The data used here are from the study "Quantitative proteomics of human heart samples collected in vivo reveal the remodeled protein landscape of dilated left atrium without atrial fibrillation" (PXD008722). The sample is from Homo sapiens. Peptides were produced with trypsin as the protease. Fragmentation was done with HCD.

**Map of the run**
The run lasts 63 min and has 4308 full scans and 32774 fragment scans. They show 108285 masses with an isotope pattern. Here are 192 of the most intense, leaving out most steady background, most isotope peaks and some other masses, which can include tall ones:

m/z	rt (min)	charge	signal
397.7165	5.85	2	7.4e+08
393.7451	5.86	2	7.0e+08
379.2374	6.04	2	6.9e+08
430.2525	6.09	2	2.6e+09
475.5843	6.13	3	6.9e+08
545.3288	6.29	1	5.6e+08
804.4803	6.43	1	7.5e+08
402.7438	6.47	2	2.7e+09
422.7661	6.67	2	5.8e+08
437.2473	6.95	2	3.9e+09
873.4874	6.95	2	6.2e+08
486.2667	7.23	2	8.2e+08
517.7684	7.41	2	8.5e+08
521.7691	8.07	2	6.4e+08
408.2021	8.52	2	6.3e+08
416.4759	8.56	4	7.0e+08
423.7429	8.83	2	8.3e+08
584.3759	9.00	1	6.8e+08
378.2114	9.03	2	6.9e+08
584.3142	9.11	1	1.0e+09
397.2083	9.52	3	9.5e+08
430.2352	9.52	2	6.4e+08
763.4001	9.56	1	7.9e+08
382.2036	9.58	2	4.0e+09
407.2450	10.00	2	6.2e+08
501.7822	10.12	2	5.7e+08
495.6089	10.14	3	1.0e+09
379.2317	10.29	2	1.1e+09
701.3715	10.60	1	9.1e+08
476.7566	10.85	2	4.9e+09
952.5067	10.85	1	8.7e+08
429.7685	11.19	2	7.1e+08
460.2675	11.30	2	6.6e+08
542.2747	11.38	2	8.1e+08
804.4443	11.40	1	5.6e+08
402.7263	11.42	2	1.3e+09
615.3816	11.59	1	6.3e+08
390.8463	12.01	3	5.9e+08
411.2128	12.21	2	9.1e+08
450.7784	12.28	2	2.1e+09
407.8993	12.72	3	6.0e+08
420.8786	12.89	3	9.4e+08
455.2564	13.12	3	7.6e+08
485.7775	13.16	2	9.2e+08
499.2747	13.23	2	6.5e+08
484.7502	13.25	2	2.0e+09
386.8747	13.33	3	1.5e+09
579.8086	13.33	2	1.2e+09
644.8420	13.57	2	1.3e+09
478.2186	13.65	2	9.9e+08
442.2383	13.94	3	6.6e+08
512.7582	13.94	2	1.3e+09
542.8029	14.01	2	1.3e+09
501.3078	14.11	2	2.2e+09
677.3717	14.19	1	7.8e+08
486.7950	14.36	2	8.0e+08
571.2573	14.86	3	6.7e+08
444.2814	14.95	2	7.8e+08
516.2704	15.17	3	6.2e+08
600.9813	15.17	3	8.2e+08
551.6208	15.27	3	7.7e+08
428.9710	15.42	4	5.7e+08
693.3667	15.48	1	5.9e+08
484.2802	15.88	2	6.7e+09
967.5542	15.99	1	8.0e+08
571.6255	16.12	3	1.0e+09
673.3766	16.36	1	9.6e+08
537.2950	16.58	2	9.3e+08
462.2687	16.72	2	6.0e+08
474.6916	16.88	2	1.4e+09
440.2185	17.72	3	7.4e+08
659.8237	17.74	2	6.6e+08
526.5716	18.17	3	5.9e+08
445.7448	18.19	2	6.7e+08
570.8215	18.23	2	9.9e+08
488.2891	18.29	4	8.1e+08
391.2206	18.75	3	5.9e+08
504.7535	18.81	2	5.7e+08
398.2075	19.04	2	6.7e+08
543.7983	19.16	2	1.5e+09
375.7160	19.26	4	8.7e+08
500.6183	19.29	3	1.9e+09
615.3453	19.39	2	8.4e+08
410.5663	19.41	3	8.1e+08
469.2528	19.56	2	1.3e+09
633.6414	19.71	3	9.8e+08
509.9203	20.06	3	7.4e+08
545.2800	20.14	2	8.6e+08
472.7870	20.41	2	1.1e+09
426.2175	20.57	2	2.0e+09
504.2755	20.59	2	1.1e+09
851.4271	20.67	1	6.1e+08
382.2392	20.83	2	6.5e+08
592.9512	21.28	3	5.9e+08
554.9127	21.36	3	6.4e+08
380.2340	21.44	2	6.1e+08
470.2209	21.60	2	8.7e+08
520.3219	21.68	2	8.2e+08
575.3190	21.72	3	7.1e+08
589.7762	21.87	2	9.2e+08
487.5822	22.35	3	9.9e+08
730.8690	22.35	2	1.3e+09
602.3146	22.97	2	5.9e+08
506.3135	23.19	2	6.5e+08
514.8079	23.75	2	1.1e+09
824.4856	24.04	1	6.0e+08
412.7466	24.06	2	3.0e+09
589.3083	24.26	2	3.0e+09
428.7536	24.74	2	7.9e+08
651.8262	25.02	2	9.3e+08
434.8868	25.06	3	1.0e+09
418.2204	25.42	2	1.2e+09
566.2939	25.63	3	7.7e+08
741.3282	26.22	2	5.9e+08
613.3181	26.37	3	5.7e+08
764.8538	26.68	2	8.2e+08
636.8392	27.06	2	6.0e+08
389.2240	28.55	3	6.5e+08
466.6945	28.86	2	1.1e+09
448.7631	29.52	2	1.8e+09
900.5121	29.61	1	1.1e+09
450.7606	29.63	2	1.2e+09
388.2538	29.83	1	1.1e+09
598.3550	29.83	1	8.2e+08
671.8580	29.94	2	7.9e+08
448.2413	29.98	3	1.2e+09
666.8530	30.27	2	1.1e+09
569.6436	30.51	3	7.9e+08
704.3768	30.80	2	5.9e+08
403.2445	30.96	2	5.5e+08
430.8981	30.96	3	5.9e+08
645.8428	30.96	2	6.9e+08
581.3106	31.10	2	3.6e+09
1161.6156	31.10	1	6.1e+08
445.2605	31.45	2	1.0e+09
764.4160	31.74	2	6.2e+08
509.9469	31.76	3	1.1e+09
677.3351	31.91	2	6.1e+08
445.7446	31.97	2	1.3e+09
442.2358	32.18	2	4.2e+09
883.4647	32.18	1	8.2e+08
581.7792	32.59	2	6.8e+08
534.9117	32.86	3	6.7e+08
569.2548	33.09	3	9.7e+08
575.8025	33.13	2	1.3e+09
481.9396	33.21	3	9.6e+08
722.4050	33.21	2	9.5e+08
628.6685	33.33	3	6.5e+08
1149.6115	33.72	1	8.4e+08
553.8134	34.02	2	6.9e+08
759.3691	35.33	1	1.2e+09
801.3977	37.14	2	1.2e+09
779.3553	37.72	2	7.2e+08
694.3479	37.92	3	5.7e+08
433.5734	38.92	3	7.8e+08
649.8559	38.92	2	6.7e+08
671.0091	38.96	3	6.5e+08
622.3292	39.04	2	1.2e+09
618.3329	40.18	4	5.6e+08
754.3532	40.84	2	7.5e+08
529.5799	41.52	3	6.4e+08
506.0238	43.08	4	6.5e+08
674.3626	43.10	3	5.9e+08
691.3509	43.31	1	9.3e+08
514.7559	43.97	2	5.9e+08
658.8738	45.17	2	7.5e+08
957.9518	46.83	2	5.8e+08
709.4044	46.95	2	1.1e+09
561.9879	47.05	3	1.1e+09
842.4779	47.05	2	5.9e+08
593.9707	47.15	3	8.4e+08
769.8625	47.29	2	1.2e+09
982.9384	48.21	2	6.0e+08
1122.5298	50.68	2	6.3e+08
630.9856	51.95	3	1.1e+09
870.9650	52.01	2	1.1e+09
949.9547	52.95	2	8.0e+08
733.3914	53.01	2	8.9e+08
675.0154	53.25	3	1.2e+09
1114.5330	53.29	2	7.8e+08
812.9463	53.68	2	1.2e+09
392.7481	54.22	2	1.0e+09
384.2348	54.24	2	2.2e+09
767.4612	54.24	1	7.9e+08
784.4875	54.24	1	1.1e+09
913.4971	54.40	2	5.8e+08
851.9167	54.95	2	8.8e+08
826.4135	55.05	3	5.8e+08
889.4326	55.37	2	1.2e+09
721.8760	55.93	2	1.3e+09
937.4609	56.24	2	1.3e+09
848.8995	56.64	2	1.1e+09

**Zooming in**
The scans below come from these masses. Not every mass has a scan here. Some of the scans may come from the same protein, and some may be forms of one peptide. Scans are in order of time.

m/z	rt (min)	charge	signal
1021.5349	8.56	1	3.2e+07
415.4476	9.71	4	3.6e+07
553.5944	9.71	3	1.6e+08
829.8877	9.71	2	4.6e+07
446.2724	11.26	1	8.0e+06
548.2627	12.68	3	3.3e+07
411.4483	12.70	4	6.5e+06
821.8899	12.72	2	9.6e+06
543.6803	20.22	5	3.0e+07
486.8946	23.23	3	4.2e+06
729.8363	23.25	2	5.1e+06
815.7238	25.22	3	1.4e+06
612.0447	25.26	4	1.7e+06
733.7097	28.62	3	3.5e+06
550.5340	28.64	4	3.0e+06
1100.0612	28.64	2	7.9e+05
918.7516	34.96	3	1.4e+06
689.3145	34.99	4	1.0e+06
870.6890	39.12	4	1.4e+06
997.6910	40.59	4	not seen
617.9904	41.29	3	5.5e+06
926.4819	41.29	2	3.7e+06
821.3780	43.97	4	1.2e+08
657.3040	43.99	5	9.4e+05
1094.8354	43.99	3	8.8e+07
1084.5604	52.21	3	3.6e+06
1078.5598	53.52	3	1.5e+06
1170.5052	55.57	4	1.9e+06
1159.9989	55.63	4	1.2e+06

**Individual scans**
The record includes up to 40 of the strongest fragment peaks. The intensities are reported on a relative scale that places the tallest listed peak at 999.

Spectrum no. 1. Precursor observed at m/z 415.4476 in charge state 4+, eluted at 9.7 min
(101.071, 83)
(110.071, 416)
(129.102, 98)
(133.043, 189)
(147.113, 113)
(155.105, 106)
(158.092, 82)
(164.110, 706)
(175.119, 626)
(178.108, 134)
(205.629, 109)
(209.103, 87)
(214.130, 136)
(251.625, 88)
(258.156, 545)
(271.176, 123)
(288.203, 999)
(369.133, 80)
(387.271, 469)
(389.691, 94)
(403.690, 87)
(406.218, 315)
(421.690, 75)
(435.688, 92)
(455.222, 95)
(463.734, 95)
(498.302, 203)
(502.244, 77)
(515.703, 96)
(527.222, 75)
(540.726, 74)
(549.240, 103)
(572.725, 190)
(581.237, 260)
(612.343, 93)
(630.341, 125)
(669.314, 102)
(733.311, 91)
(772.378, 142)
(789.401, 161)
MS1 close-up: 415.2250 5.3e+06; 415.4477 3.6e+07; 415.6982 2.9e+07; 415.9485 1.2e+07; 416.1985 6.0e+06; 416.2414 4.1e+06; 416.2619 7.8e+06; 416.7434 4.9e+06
Candidates:
1. RTPM[Oxidation]C[Carbamidomethyl]AHC[Carbamidomethyl]NQVIR (confident)
From: PDZ and LIM domain protein 5 (PDLIM5, Q96HC4)
Identified fragments:
imm. Q 101.071
imm. H 110.071
imm. C(cam) 133.043
y1-NH3 158.092
y1 175.119
b3(2+) 178.108
int AH 209.103
b4(2+) 251.625
b2 258.156
y2-NH3 271.176
y2 288.203
int C[Carbamidomethyl]AH 369.133
y3 387.271
b7(2+) 435.688
y7-NH3(2+) 455.222
y7(2+) 463.734
y4-NH3 498.302
b4 502.244
b8(2+) 515.703
b9(2+) 572.725
y5-NH3 612.343
b6-CH4SO 669.314
b6 733.311
y6-NH3 772.378
y6 789.401

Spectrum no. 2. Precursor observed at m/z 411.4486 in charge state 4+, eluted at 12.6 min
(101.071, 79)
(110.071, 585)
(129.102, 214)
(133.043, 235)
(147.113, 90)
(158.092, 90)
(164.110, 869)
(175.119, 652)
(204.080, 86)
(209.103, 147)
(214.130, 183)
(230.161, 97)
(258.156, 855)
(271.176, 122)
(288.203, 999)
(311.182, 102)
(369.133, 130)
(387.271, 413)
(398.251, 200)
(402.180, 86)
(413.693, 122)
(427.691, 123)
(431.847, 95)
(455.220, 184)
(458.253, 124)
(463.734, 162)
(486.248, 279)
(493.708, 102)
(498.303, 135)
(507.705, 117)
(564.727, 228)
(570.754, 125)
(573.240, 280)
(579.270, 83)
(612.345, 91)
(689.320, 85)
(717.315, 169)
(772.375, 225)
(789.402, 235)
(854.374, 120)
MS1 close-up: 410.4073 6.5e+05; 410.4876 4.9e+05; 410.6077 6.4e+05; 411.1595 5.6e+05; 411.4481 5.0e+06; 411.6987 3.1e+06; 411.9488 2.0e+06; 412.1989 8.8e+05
Compared with scan 1, this peptide measures about 16.00 Da lighter. The peaks in common include scan 1's b2, y1, y2, y3, y6 and y7(2+). Moved by the same mass, divided by the ion's charge: that scan's b4 to 486.248, b6 to 717.315, b7(2+) to 427.691, b8(2+) to 507.705, b9(2+) to 564.727.
Candidates:
1. RTPMC[Carbamidomethyl]AHC[Carbamidomethyl]NQVIR (confident)
From: PDZ and LIM domain protein 5 (PDLIM5, Q96HC4)
Identified fragments:
imm. Q 101.071
imm. H 110.071
imm. C(cam) 133.043
y1-NH3 158.092
y1 175.119
int AH 209.103
a2 230.161
b2 258.156
y2-NH3 271.176
y2 288.203
int C[Carbamidomethyl]AH 369.133
y3 387.271
b7(2+) 427.691
y7-NH3(2+) 455.220
a4 458.253
y7(2+) 463.734
b4 486.248
y4-NH3 498.303
b8(2+) 507.705
b9(2+) 564.727
y9-NH3(2+) 570.754
y9(2+) 579.270
y5-NH3 612.345
a6 689.320
b6 717.315
y6-NH3 772.375
y6 789.402
b7 854.374

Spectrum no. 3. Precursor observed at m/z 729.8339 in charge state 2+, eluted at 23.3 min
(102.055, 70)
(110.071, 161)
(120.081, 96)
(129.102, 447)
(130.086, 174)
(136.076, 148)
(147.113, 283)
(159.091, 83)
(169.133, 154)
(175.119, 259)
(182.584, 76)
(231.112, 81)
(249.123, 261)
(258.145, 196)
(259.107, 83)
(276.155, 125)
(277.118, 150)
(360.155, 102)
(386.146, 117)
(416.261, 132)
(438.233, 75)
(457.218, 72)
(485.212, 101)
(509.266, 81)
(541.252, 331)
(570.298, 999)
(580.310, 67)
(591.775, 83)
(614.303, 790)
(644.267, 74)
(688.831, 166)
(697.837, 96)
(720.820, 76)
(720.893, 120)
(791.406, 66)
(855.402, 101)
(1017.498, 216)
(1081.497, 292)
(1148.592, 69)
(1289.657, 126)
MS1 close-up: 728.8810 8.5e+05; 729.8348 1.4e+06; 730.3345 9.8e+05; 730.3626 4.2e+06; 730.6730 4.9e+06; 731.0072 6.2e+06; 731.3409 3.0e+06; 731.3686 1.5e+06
Candidates:
1. EFTPQ[Deamidated]M[Oxidation]QAAYQK (probable)
From: Hemoglobin subunit delta (HBD, P02042) (or a close relative)
Identified fragments:
a1 102.055
imm. F 120.081
y1-H2O 129.102
y1-NH3 130.086
imm. Y 136.076
y1 147.113
a2 249.123
y2-NH3 258.145
b2-H2O 259.107
b2 277.118
b3-H2O 360.155
y3 438.233
y4 509.266
y9(2+) 541.252
y5 580.310
y10(2+) 591.775
int PQ[Deamidated]M[Oxidation]QAA 644.267
precursor-H2O(2+) 720.820
y7-CH4SO 791.406
y7 855.402
y9-CH4SO 1017.498
y9 1081.497

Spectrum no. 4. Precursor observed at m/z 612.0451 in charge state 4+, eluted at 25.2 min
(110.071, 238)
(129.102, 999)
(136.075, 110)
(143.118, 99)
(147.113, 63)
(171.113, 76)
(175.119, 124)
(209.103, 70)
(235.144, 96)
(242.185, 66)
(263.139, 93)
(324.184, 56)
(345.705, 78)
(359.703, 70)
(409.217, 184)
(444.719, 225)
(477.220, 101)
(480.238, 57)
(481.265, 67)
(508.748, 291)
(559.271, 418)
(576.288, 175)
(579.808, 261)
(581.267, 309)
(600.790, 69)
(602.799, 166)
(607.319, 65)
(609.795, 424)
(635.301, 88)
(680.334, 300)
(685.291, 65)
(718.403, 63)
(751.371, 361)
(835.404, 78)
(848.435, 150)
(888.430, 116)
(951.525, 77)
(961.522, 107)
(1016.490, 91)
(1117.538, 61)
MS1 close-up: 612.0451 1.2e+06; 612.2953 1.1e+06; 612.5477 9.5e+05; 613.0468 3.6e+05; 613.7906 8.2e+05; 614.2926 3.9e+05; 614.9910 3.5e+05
Candidates:
1. LKGPNHAVSTAC[Trioxidation]TTGAHAVGDSFR (probable)
From: 3-oxoacyl-[acyl-carrier-protein] synthase, mitochondrial (OXSM, Q9NWU1)
Identified fragments:
imm. H 110.071
int AV-CO 143.118
int AV 171.113
y1 175.119
int HA 209.103
b2 242.185
b6(2+) 324.184
b7(2+) 359.703
y3 409.217
y8(2+) 444.719
y9(2+) 480.238
y10(2+) 508.748
y11(2+) 559.271
y5 581.267
y12-H2O(2+) 600.790
y12(2+) 609.795
y6 680.334
y13(2+) 685.291
b7 718.403
y7 751.371
y8 888.430
y10 1016.490
y11 1117.538

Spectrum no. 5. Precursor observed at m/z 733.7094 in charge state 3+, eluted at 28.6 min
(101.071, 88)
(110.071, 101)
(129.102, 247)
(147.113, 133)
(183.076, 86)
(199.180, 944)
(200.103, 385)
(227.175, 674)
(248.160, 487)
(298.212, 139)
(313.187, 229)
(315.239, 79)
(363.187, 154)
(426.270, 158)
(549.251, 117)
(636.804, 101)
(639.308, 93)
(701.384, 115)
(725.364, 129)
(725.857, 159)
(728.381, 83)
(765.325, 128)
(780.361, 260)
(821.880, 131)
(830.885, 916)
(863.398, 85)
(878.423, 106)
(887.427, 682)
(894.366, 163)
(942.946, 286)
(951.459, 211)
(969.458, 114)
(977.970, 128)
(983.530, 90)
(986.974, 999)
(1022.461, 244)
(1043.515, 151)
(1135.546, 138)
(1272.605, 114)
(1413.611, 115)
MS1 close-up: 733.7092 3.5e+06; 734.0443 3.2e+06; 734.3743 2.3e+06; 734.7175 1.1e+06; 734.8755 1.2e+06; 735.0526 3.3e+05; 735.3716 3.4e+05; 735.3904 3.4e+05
Candidates:
1. ILAQITGTEHLKESEADN[Deamidated]TK (confident)
From: PDZ and LIM domain protein 5 (PDLIM5, Q96HC4)
Identified fragments:
imm. Q 101.071
imm. H 110.071
y1-H2O 129.102
y1 147.113
a2 199.180
int AQ 200.103
b2 227.175
y2 248.160
b3 298.212
int LAQ 313.187
y3 363.187
b4 426.270
y5 549.251
y11(2+) 636.804
y7 765.325
y14(2+) 780.361
y15-H2O(2+) 821.880
y15(2+) 830.885
y16-H2O(2+) 878.423
y16(2+) 887.427
y8 894.366
y17-NH3(2+) 942.946
y17(2+) 951.459
y18-H2O(2+) 977.970
y18(2+) 986.974
y9 1022.461
y19(2+) 1043.515
y10 1135.546
y11 1272.605

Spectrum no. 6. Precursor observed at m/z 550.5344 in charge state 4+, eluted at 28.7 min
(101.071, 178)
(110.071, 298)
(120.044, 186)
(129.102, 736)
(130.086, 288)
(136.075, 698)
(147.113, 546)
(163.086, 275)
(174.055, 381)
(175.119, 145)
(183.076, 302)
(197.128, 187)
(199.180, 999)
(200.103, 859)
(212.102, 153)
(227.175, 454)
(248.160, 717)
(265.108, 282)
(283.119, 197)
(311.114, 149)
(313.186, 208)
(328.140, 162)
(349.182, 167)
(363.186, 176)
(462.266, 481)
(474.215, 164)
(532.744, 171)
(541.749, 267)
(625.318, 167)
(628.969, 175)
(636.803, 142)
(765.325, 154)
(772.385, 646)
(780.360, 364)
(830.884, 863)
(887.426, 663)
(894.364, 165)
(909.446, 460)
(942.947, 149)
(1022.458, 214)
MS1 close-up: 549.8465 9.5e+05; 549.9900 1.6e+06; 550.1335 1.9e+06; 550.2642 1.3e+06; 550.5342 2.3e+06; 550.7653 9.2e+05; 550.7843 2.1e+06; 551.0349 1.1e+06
Same neutral mass as scan 5, at another charge and at about the same time. Shared peaks include scan 5's y3, y7, y8, y9, y11(2+), y14(2+), y15(2+) and y16(2+).
Candidates:
1. ILAQITGTEHLKESEADN[Deamidated]TK (confident)
From: PDZ and LIM domain protein 5 (PDLIM5, Q96HC4)
Identified fragments:
imm. Q 101.071
imm. H 110.071
y1-H2O 129.102
y1-NH3 130.086
y1 147.113
a2 199.180
int AQ 200.103
b2 227.175
y2 248.160
int LAQ 313.186
y3 363.186
int KESE 474.215
y11(2+) 636.803
y7 765.325
y14(2+) 780.360
y15(2+) 830.884
y16(2+) 887.426
y8 894.364
y17-NH3(2+) 942.947
y9 1022.458

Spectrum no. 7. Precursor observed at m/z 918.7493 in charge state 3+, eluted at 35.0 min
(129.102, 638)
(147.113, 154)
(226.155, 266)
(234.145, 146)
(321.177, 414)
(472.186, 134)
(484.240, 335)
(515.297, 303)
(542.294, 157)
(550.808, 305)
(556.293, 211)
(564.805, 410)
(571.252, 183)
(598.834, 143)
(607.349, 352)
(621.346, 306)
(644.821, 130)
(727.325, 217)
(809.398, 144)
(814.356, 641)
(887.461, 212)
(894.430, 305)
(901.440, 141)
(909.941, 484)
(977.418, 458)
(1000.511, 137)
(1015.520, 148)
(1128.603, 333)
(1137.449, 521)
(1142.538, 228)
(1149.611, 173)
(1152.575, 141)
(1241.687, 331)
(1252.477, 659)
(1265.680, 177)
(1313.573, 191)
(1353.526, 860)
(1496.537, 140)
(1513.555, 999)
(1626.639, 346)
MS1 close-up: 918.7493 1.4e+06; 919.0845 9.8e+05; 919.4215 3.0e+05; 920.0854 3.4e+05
Candidates:
1. KPFAAKEDQLLC[Carbamidomethyl]TDC[Carbamidomethyl]YSNEYSSK (confident)
From: Four and a half LIM domains protein 2 (FHL2, Q14192)
Identified fragments:
y1-H2O 129.102
y1 147.113
b2 226.155
y2 234.145
y3 321.177
y4 484.240
b5 515.297
b10-NH3(2+) 556.293
b10(2+) 564.805
b11(2+) 621.346
y6 727.325
b14(2+) 809.398
y7 814.356
b8 887.461
y8 977.418
b9 1015.520
b10 1128.603
y9 1137.449
b11 1241.687
y10 1252.477
y22(2+) 1313.573
y11 1353.526
y12-NH3 1496.537
y12 1513.555
y13 1626.639

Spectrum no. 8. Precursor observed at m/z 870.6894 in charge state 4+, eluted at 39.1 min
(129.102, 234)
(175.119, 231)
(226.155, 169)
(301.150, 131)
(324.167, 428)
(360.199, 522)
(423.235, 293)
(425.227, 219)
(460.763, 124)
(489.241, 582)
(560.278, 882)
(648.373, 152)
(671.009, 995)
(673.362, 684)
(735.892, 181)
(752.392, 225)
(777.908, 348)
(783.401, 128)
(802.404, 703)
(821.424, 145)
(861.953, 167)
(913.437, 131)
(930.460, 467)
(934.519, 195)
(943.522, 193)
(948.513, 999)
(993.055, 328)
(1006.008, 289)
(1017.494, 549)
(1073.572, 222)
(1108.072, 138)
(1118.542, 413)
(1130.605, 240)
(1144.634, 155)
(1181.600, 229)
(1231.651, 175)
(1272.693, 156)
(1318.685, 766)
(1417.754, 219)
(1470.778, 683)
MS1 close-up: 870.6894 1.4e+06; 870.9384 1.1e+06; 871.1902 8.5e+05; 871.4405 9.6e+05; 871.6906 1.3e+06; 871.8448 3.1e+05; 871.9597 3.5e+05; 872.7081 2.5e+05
Candidates:
1. ASAAPKPEPVPVQKPTVTSVC[Carbamidomethyl]SETSQELAEGQR with an M+1 precursor (possible)
From: a variant or close relative of PDZ and LIM domain protein 5 (PDLIM5, Q96HC4), if the peptide is right
Identified fragments:
y1 175.119
int PK 226.155
b4 301.150
y3 360.199
b9(2+) 425.227
y4 489.241
y5 560.278
int PKPEPV 648.373
y6 673.362
b8 752.392
y7 802.404
b24(3+) 821.424
y8-NH3 913.437
y8 930.460
b19-H2O(2+) 934.519
b19(2+) 943.522
b10 948.513
b20(2+) 993.055
y9 1017.494
b22-NH3(2+) 1108.072
y10 1118.542
b12 1144.634
b13 1272.693

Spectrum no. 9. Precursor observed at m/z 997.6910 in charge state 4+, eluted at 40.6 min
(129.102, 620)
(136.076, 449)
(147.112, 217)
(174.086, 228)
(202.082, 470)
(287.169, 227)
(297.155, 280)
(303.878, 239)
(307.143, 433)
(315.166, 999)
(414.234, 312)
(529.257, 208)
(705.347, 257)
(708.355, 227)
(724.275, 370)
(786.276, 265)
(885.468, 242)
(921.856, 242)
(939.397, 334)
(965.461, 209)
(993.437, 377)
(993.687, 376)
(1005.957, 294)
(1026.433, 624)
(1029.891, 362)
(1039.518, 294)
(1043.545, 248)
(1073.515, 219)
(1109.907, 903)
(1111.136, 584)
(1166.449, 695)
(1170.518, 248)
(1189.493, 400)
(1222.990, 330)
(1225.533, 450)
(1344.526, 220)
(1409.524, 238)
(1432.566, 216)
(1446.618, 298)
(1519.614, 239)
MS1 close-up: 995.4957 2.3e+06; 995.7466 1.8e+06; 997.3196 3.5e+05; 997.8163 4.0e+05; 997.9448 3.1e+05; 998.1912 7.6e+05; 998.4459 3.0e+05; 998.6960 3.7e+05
Candidates:
1. NSLVDKPFAAKEDQLLC[Carbamidomethyl]TDC[Carbamidomethyl]YSNEYSSKC[Carbamidomethyl]QEC[Carbamidomethyl]K (confident)
From: Four and a half LIM domains protein 2 (FHL2, Q14192)
Identified fragments:
y1-H2O 129.102
imm. Y 136.076
y1 147.112
a2 174.086
b2 202.082
a3 287.169
b3-H2O 297.155
y2 307.143
b3 315.166
b4 414.234
b5 529.257
b13(2+) 708.355
y5 724.275
b16(2+) 885.468
y14(2+) 921.856
y7 939.397
precursor-NH3(4+) 993.437
precursor-NH3(4+)+i 993.687
y8 1026.433
y16(2+) 1029.891
b10 1043.545
b19(2+) 1073.515
y17(2+) 1109.907
y27(3+) 1111.136
y18(2+) 1166.449
y9 1189.493
y19(2+) 1222.990
y21(2+) 1344.526
y11 1432.566
y12 1519.614

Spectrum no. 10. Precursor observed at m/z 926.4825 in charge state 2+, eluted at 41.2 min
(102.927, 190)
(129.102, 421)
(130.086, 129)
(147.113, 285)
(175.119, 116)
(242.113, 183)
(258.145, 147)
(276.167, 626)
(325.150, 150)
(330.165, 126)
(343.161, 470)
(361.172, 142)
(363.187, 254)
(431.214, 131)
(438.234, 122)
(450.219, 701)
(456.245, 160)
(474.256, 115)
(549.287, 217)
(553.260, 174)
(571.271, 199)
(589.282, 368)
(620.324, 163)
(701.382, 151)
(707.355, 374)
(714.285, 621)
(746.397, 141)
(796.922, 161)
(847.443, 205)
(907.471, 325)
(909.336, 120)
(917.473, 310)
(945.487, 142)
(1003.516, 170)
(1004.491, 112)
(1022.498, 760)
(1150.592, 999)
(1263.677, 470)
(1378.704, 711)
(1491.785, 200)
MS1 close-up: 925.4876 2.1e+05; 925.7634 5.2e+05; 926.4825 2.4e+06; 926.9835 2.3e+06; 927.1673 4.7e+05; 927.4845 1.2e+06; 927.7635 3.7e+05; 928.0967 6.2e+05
Candidates:
1. ASTTLDIKDSISAVSSEK (confident)
From: Microtubule-associated protein 1B (MAP1B, P46821)
Identified fragments:
y1-H2O 129.102
y1-NH3 130.086
y1 147.113
b3-H2O 242.113
y2-H2O 258.145
int TLD 330.165
b4-H2O 343.161
b4 361.172
y3 363.187
int TTLD 431.214
y4 450.219
b5-H2O 456.245
b5 474.256
y5 549.287
b6-H2O 571.271
b6 589.282
y6 620.324
y7 707.355
y14(2+) 746.397
y15(2+) 796.922
y16(2+) 847.443
y9 907.471
precursor-H2O(2+) 917.473
b9 945.487
y10-H2O 1004.491
y10 1022.498
y11 1150.592
y12 1263.677
y13 1378.704
y14 1491.785

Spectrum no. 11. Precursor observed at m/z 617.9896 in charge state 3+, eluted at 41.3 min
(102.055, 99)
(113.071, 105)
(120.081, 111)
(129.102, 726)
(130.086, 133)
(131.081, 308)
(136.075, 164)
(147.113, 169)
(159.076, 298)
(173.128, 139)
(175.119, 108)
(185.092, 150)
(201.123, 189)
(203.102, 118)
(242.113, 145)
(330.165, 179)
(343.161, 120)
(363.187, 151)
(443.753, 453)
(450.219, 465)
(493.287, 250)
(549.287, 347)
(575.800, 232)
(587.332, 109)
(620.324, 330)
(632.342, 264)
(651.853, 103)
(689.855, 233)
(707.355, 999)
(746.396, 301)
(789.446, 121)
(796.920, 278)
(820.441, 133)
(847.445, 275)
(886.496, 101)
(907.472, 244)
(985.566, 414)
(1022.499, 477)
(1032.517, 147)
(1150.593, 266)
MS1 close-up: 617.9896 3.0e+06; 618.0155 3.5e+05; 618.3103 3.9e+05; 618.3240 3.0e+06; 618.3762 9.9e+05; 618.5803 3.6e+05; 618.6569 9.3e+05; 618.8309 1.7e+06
Same neutral mass as scan 10, at another charge and at about the same time. Recurring here: that scan's y6, y7, y9, y10, y11, y14(2+), y15(2+) and y16(2+).
Candidates:
1. ASTTLDIKDSISAVSSEK (confident)
From: Microtubule-associated protein 1B (MAP1B, P46821)
Identified fragments:
imm. E 102.055
y1-H2O 129.102
y1-NH3 130.086
a2 131.081
y1 147.113
b2 159.076
int SI-CO 173.128
int TT-H2O 185.092
int SI 201.123
int TT 203.102
b3-H2O 242.113
int TLD 330.165
b4-H2O 343.161
y3 363.187
y4 450.219
y5 549.287
y11(2+) 575.800
y6 620.324
y12(2+) 632.342
y13(2+) 689.855
y7 707.355
y14(2+) 746.396
y15(2+) 796.920
y8 820.441
y16(2+) 847.445
y9 907.472
y10 1022.499
b10 1032.517
y11 1150.593

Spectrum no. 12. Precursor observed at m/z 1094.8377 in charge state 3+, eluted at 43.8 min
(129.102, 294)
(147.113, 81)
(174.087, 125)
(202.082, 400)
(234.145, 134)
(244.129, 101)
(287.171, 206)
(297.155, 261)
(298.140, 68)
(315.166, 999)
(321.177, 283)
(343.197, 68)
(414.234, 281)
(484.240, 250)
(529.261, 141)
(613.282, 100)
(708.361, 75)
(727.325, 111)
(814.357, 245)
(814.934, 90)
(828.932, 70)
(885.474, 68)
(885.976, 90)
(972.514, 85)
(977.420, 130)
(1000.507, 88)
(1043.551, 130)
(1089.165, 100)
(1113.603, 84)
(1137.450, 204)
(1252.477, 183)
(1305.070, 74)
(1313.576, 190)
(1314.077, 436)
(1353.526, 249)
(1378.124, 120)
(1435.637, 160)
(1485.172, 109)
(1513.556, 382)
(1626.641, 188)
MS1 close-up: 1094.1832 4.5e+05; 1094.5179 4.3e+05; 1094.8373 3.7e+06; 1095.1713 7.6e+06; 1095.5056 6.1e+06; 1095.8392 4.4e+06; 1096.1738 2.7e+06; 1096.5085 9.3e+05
Against scan 7, the neutral mass is about 528.27 Da heavier. Shared peaks include scan 7's y7, y8, y9, y10, y11, y12, y13 and y22(2+). Shifted by that mass, divided by the ion's charge: scan 7's b5 to 1043.551 (b10 here), b10(2+) to 828.932 (b15(2+) here), b11(2+) to 885.474 (b16(2+) here).
Candidates:
1. NSLVDKPFAAKEDQLLC[Carbamidomethyl]TDC[Carbamidomethyl]YSNEYSSK (confident)
From: Four and a half LIM domains protein 2 (FHL2, Q14192)
Identified fragments:
y1-H2O 129.102
y1 147.113
a2 174.087
b2 202.082
y2 234.145
int DK 244.129
a3 287.171
b3-H2O 297.155
b3-NH3 298.140
b3 315.166
y3 321.177
int VDK 343.197
b4 414.234
y4 484.240
b5 529.261
y5 613.282
b13(2+) 708.361
y6 727.325
y7 814.357
b15(2+) 828.932
b16(2+) 885.474
b16(2+)+i 885.976
b9 972.514
y8 977.420
b10 1043.551
precursor-NH3(3+) 1089.165
y9 1137.450
y10 1252.477
y22-NH3(2+) 1305.070
y22(2+) 1313.576
y22(2+)+i 1314.077
y11 1353.526
y12 1513.556
y13 1626.641

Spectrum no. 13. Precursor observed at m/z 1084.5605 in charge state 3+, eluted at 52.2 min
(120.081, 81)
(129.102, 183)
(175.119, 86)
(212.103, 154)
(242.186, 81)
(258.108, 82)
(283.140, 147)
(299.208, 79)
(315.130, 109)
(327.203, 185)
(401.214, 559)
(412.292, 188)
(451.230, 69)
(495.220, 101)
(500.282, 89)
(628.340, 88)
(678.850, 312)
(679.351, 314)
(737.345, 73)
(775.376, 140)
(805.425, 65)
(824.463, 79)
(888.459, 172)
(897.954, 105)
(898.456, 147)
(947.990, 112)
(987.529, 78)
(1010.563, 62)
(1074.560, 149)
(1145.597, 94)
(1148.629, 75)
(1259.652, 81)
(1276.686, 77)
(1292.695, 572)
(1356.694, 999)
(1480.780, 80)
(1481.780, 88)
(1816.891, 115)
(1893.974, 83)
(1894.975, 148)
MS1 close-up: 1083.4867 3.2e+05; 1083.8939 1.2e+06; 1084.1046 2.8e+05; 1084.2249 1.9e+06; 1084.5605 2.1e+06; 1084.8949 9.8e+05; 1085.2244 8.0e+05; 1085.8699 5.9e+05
Candidates:
1. LKVAPPNADLEQGFQEGVPNASVIM[Oxidation]QVPER with an M+2 precursor (confident)
From: Mitochondrial fission factor (MFF, Q9GZY8)
Identified fragments:
imm. F 120.081
y1 175.119
int PN 212.103
b2 242.186
int EQ 258.108
int PNA 283.140
int KVA 299.208
int EQG 315.130
y3 401.214
b4 412.292
int PPNAD 495.220
y4 500.282
y5 628.340
y12(2+) 678.850
y12(2+)+i 679.351
y6 775.376
y7-CH4SO 824.463
y7 888.459
b17(2+) 897.954
b17(2+)+i 898.456
y8 987.529
y9-CH4SO 1010.563
y9 1074.560
y10 1145.597
b11 1148.629
b12 1276.686
y12-CH4SO 1292.695
y12 1356.694
b14 1480.780
b14+i 1481.780
b18 1893.974
b18+i 1894.975

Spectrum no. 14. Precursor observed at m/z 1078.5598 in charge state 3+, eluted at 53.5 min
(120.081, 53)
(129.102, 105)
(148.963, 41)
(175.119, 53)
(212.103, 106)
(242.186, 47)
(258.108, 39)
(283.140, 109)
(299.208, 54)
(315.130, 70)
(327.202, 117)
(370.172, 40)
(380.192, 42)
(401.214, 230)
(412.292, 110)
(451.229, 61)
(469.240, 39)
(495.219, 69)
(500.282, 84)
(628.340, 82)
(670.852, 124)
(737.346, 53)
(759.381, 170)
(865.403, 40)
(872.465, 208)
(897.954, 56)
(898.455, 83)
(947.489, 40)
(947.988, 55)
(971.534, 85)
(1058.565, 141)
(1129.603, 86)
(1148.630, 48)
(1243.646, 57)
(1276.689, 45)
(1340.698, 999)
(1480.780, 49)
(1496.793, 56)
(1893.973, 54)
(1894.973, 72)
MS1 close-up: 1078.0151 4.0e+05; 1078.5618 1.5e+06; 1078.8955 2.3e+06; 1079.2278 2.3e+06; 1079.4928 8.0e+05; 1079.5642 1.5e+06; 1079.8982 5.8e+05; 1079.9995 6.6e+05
Candidates:
1. LKVAPPNADLEQGFQEGVPNASVIMQVPER (confident)
From: Mitochondrial fission factor (MFF, Q9GZY8)
Identified fragments:
imm. F 120.081
y1 175.119
int PN 212.103
b2 242.186
int EQ 258.108
int PNA 283.140
int KVA 299.208
int EQG 315.130
int PNAS 370.172
y6(2+) 380.192
y3 401.214
b4 412.292
int PNASV 469.240
int PPNAD 495.219
y4 500.282
y5 628.340
y12(2+) 670.852
y6 759.381
y7 872.465
b17(2+) 897.954
b17(2+)+i 898.455
b18(2+) 947.489
b18(2+)+i 947.988
y8 971.534
y9 1058.565
y10 1129.603
b11 1148.630
y11 1243.646
b12 1276.689
y12 1340.698
b14 1480.780
y14 1496.793
b18 1893.973
b18+i 1894.973

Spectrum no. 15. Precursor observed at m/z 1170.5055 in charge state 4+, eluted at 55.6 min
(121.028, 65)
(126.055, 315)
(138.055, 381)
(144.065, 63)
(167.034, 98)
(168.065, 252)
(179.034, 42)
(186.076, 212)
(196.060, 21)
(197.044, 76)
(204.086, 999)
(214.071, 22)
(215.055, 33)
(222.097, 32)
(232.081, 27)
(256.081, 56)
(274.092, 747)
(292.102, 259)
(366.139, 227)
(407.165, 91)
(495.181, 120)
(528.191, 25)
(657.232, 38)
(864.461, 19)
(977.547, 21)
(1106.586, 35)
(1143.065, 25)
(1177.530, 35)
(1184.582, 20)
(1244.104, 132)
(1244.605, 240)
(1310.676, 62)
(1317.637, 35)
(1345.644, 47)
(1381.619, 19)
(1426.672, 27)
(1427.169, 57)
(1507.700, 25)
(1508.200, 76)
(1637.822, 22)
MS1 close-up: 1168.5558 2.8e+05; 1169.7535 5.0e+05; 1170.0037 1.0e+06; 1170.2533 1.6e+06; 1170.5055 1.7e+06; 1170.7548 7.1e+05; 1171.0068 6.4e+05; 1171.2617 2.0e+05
Candidates:
1. AKLDAFFALEGFPTEPNSSSR, glycosylated (about 2394 Da of glycan, composition uncertain), taking the precursor as the M+1 isotope peak (probable)
From: Extracellular superoxide dismutase [Cu-Zn] (SOD3, P08294)
Identified fragments:
ox HexNAc fragment 138.055
ox HexNAc fragment 144.065
ox HexNAc-2H2O 168.065
ox HexNAc-H2O 186.076
ox HexNAc 204.086
ox HexHexNAc 366.139
ox Hex2HexNAc 528.191
b8 864.461
b9 977.547
b10 1106.586
Y1(2+) 1244.104
Y1(2+)+i 1244.605
b12 1310.676
Y2(2+) 1345.644
Y3(2+) 1426.672
Y3(2+)+i 1427.169
Y4(2+) 1507.700
Y4(2+)+i 1508.200
b15 1637.822

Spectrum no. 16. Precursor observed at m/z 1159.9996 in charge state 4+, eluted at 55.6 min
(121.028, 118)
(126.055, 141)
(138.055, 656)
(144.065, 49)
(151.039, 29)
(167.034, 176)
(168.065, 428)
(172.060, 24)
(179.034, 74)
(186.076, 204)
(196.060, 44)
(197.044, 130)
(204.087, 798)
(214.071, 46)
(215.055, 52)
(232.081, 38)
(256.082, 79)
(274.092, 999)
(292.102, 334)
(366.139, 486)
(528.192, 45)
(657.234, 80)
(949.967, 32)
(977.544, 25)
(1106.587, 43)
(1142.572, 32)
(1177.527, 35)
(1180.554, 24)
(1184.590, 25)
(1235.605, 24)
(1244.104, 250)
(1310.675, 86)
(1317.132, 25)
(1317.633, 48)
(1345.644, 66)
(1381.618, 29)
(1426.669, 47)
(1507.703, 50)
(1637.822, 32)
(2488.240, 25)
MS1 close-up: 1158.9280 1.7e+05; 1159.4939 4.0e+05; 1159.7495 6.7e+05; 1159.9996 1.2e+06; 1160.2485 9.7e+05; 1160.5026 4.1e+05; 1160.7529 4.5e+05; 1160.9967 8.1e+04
Candidates:
1. AKLDAFFALEGFPTEPN[Glycan:HexNAc4Hex5Fuc1NeuAc2]SSSR with an M+2 precursor (probable)
From: Extracellular superoxide dismutase [Cu-Zn] (SOD3, P08294)
Identified fragments:
ox HexNAc fragment 138.055
ox HexNAc fragment 144.065
ox HexNAc-2H2O 168.065
ox HexNAc-H2O 186.076
ox HexNAc 204.087
ox NeuAc-H2O 274.092
ox NeuAc 292.102
ox HexHexNAc 366.139
ox Hex2HexNAc 528.192
ox HexHexNAcNeuAc 657.234
b9 977.544
b10 1106.587
Y0(2+) 1142.572
Y1(2+) 1244.104
b12 1310.675
Y1+Fuc(2+) 1317.132
Y1+Fuc(2+)+i 1317.633
Y2(2+) 1345.644
Y3(2+) 1426.669
Y4(2+) 1507.703
b15 1637.822

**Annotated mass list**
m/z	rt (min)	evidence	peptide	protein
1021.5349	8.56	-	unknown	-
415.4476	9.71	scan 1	RTPM[Oxidation]C[Carbamidomethyl]AHC[Carbamidomethyl]NQVIR	PDLIM5
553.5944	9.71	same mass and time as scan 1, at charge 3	RTPM[Oxidation]C[Carbamidomethyl]AHC[Carbamidomethyl]NQVIR	PDLIM5
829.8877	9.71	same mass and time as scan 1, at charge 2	RTPM[Oxidation]C[Carbamidomethyl]AHC[Carbamidomethyl]NQVIR	PDLIM5
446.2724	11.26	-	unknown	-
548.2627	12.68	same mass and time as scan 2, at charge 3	RTPMC[Carbamidomethyl]AHC[Carbamidomethyl]NQVIR	PDLIM5
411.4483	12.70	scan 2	RTPMC[Carbamidomethyl]AHC[Carbamidomethyl]NQVIR	PDLIM5
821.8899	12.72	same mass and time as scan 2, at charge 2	RTPMC[Carbamidomethyl]AHC[Carbamidomethyl]NQVIR	PDLIM5
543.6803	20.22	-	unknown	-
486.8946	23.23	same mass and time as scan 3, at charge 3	EFTPQ[Deamidated]M[Oxidation]QAAYQK	HBD (or a close relative)
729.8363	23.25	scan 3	EFTPQ[Deamidated]M[Oxidation]QAAYQK	HBD (or a close relative)
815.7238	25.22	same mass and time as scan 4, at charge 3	LKGPNHAVSTAC[Trioxidation]TTGAHAVGDSFR	OXSM
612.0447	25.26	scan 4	LKGPNHAVSTAC[Trioxidation]TTGAHAVGDSFR	OXSM
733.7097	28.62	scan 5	ILAQITGTEHLKESEADN[Deamidated]TK	PDLIM5
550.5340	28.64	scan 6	ILAQITGTEHLKESEADN[Deamidated]TK	PDLIM5
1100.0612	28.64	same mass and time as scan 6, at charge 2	ILAQITGTEHLKESEADN[Deamidated]TK	PDLIM5
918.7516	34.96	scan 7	KPFAAKEDQLLC[Carbamidomethyl]TDC[Carbamidomethyl]YSNEYSSK	FHL2
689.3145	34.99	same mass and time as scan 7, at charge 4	KPFAAKEDQLLC[Carbamidomethyl]TDC[Carbamidomethyl]YSNEYSSK	FHL2
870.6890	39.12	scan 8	ASAAPKPEPVPVQKPTVTSVC[Carbamidomethyl]SETSQELAEGQR with an M+1 precursor (uncertain)	a variant or close relative of PDLIM5, if the peptide is right
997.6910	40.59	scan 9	NSLVDKPFAAKEDQLLC[Carbamidomethyl]TDC[Carbamidomethyl]YSNEYSSKC[Carbamidomethyl]QEC[Carbamidomethyl]K	FHL2
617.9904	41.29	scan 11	ASTTLDIKDSISAVSSEK	MAP1B
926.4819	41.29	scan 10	ASTTLDIKDSISAVSSEK	MAP1B
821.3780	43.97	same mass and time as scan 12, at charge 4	NSLVDKPFAAKEDQLLC[Carbamidomethyl]TDC[Carbamidomethyl]YSNEYSSK	FHL2
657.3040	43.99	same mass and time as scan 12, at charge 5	NSLVDKPFAAKEDQLLC[Carbamidomethyl]TDC[Carbamidomethyl]YSNEYSSK	FHL2
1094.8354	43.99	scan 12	NSLVDKPFAAKEDQLLC[Carbamidomethyl]TDC[Carbamidomethyl]YSNEYSSK	FHL2
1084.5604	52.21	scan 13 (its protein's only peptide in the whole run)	LKVAPPNADLEQGFQEGVPNASVIM[Oxidation]QVPER with an M+2 precursor	MFF (rests on one peptide)
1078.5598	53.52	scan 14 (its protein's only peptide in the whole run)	LKVAPPNADLEQGFQEGVPNASVIMQVPER	MFF (rests on one peptide)
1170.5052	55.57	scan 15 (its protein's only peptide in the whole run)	AKLDAFFALEGFPTEPNSSSR plus an N-glycan near 2394 Da; its composition is open, taking the precursor as the M+1 isotope peak	SOD3 (rests on one peptide)
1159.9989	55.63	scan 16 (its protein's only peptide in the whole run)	AKLDAFFALEGFPTEPN[Glycan:HexNAc4Hex5Fuc1NeuAc2]SSSR with an M+2 precursor	SOD3 (rests on one peptide)

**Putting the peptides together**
- Scans 1, 2, 5 and 6: 2 peptides of PDZ and LIM domain protein 5 (PDLIM5, Q96HC4). These scans cover residues 285-304 and 416-428 of its 596 residues. Scan 8 may belong here too.
- Scans 7, 9 and 12: 3 peptides of Four and a half LIM domains protein 2 (FHL2, Q14192). These scans cover residues 73-105 of its 279 residues.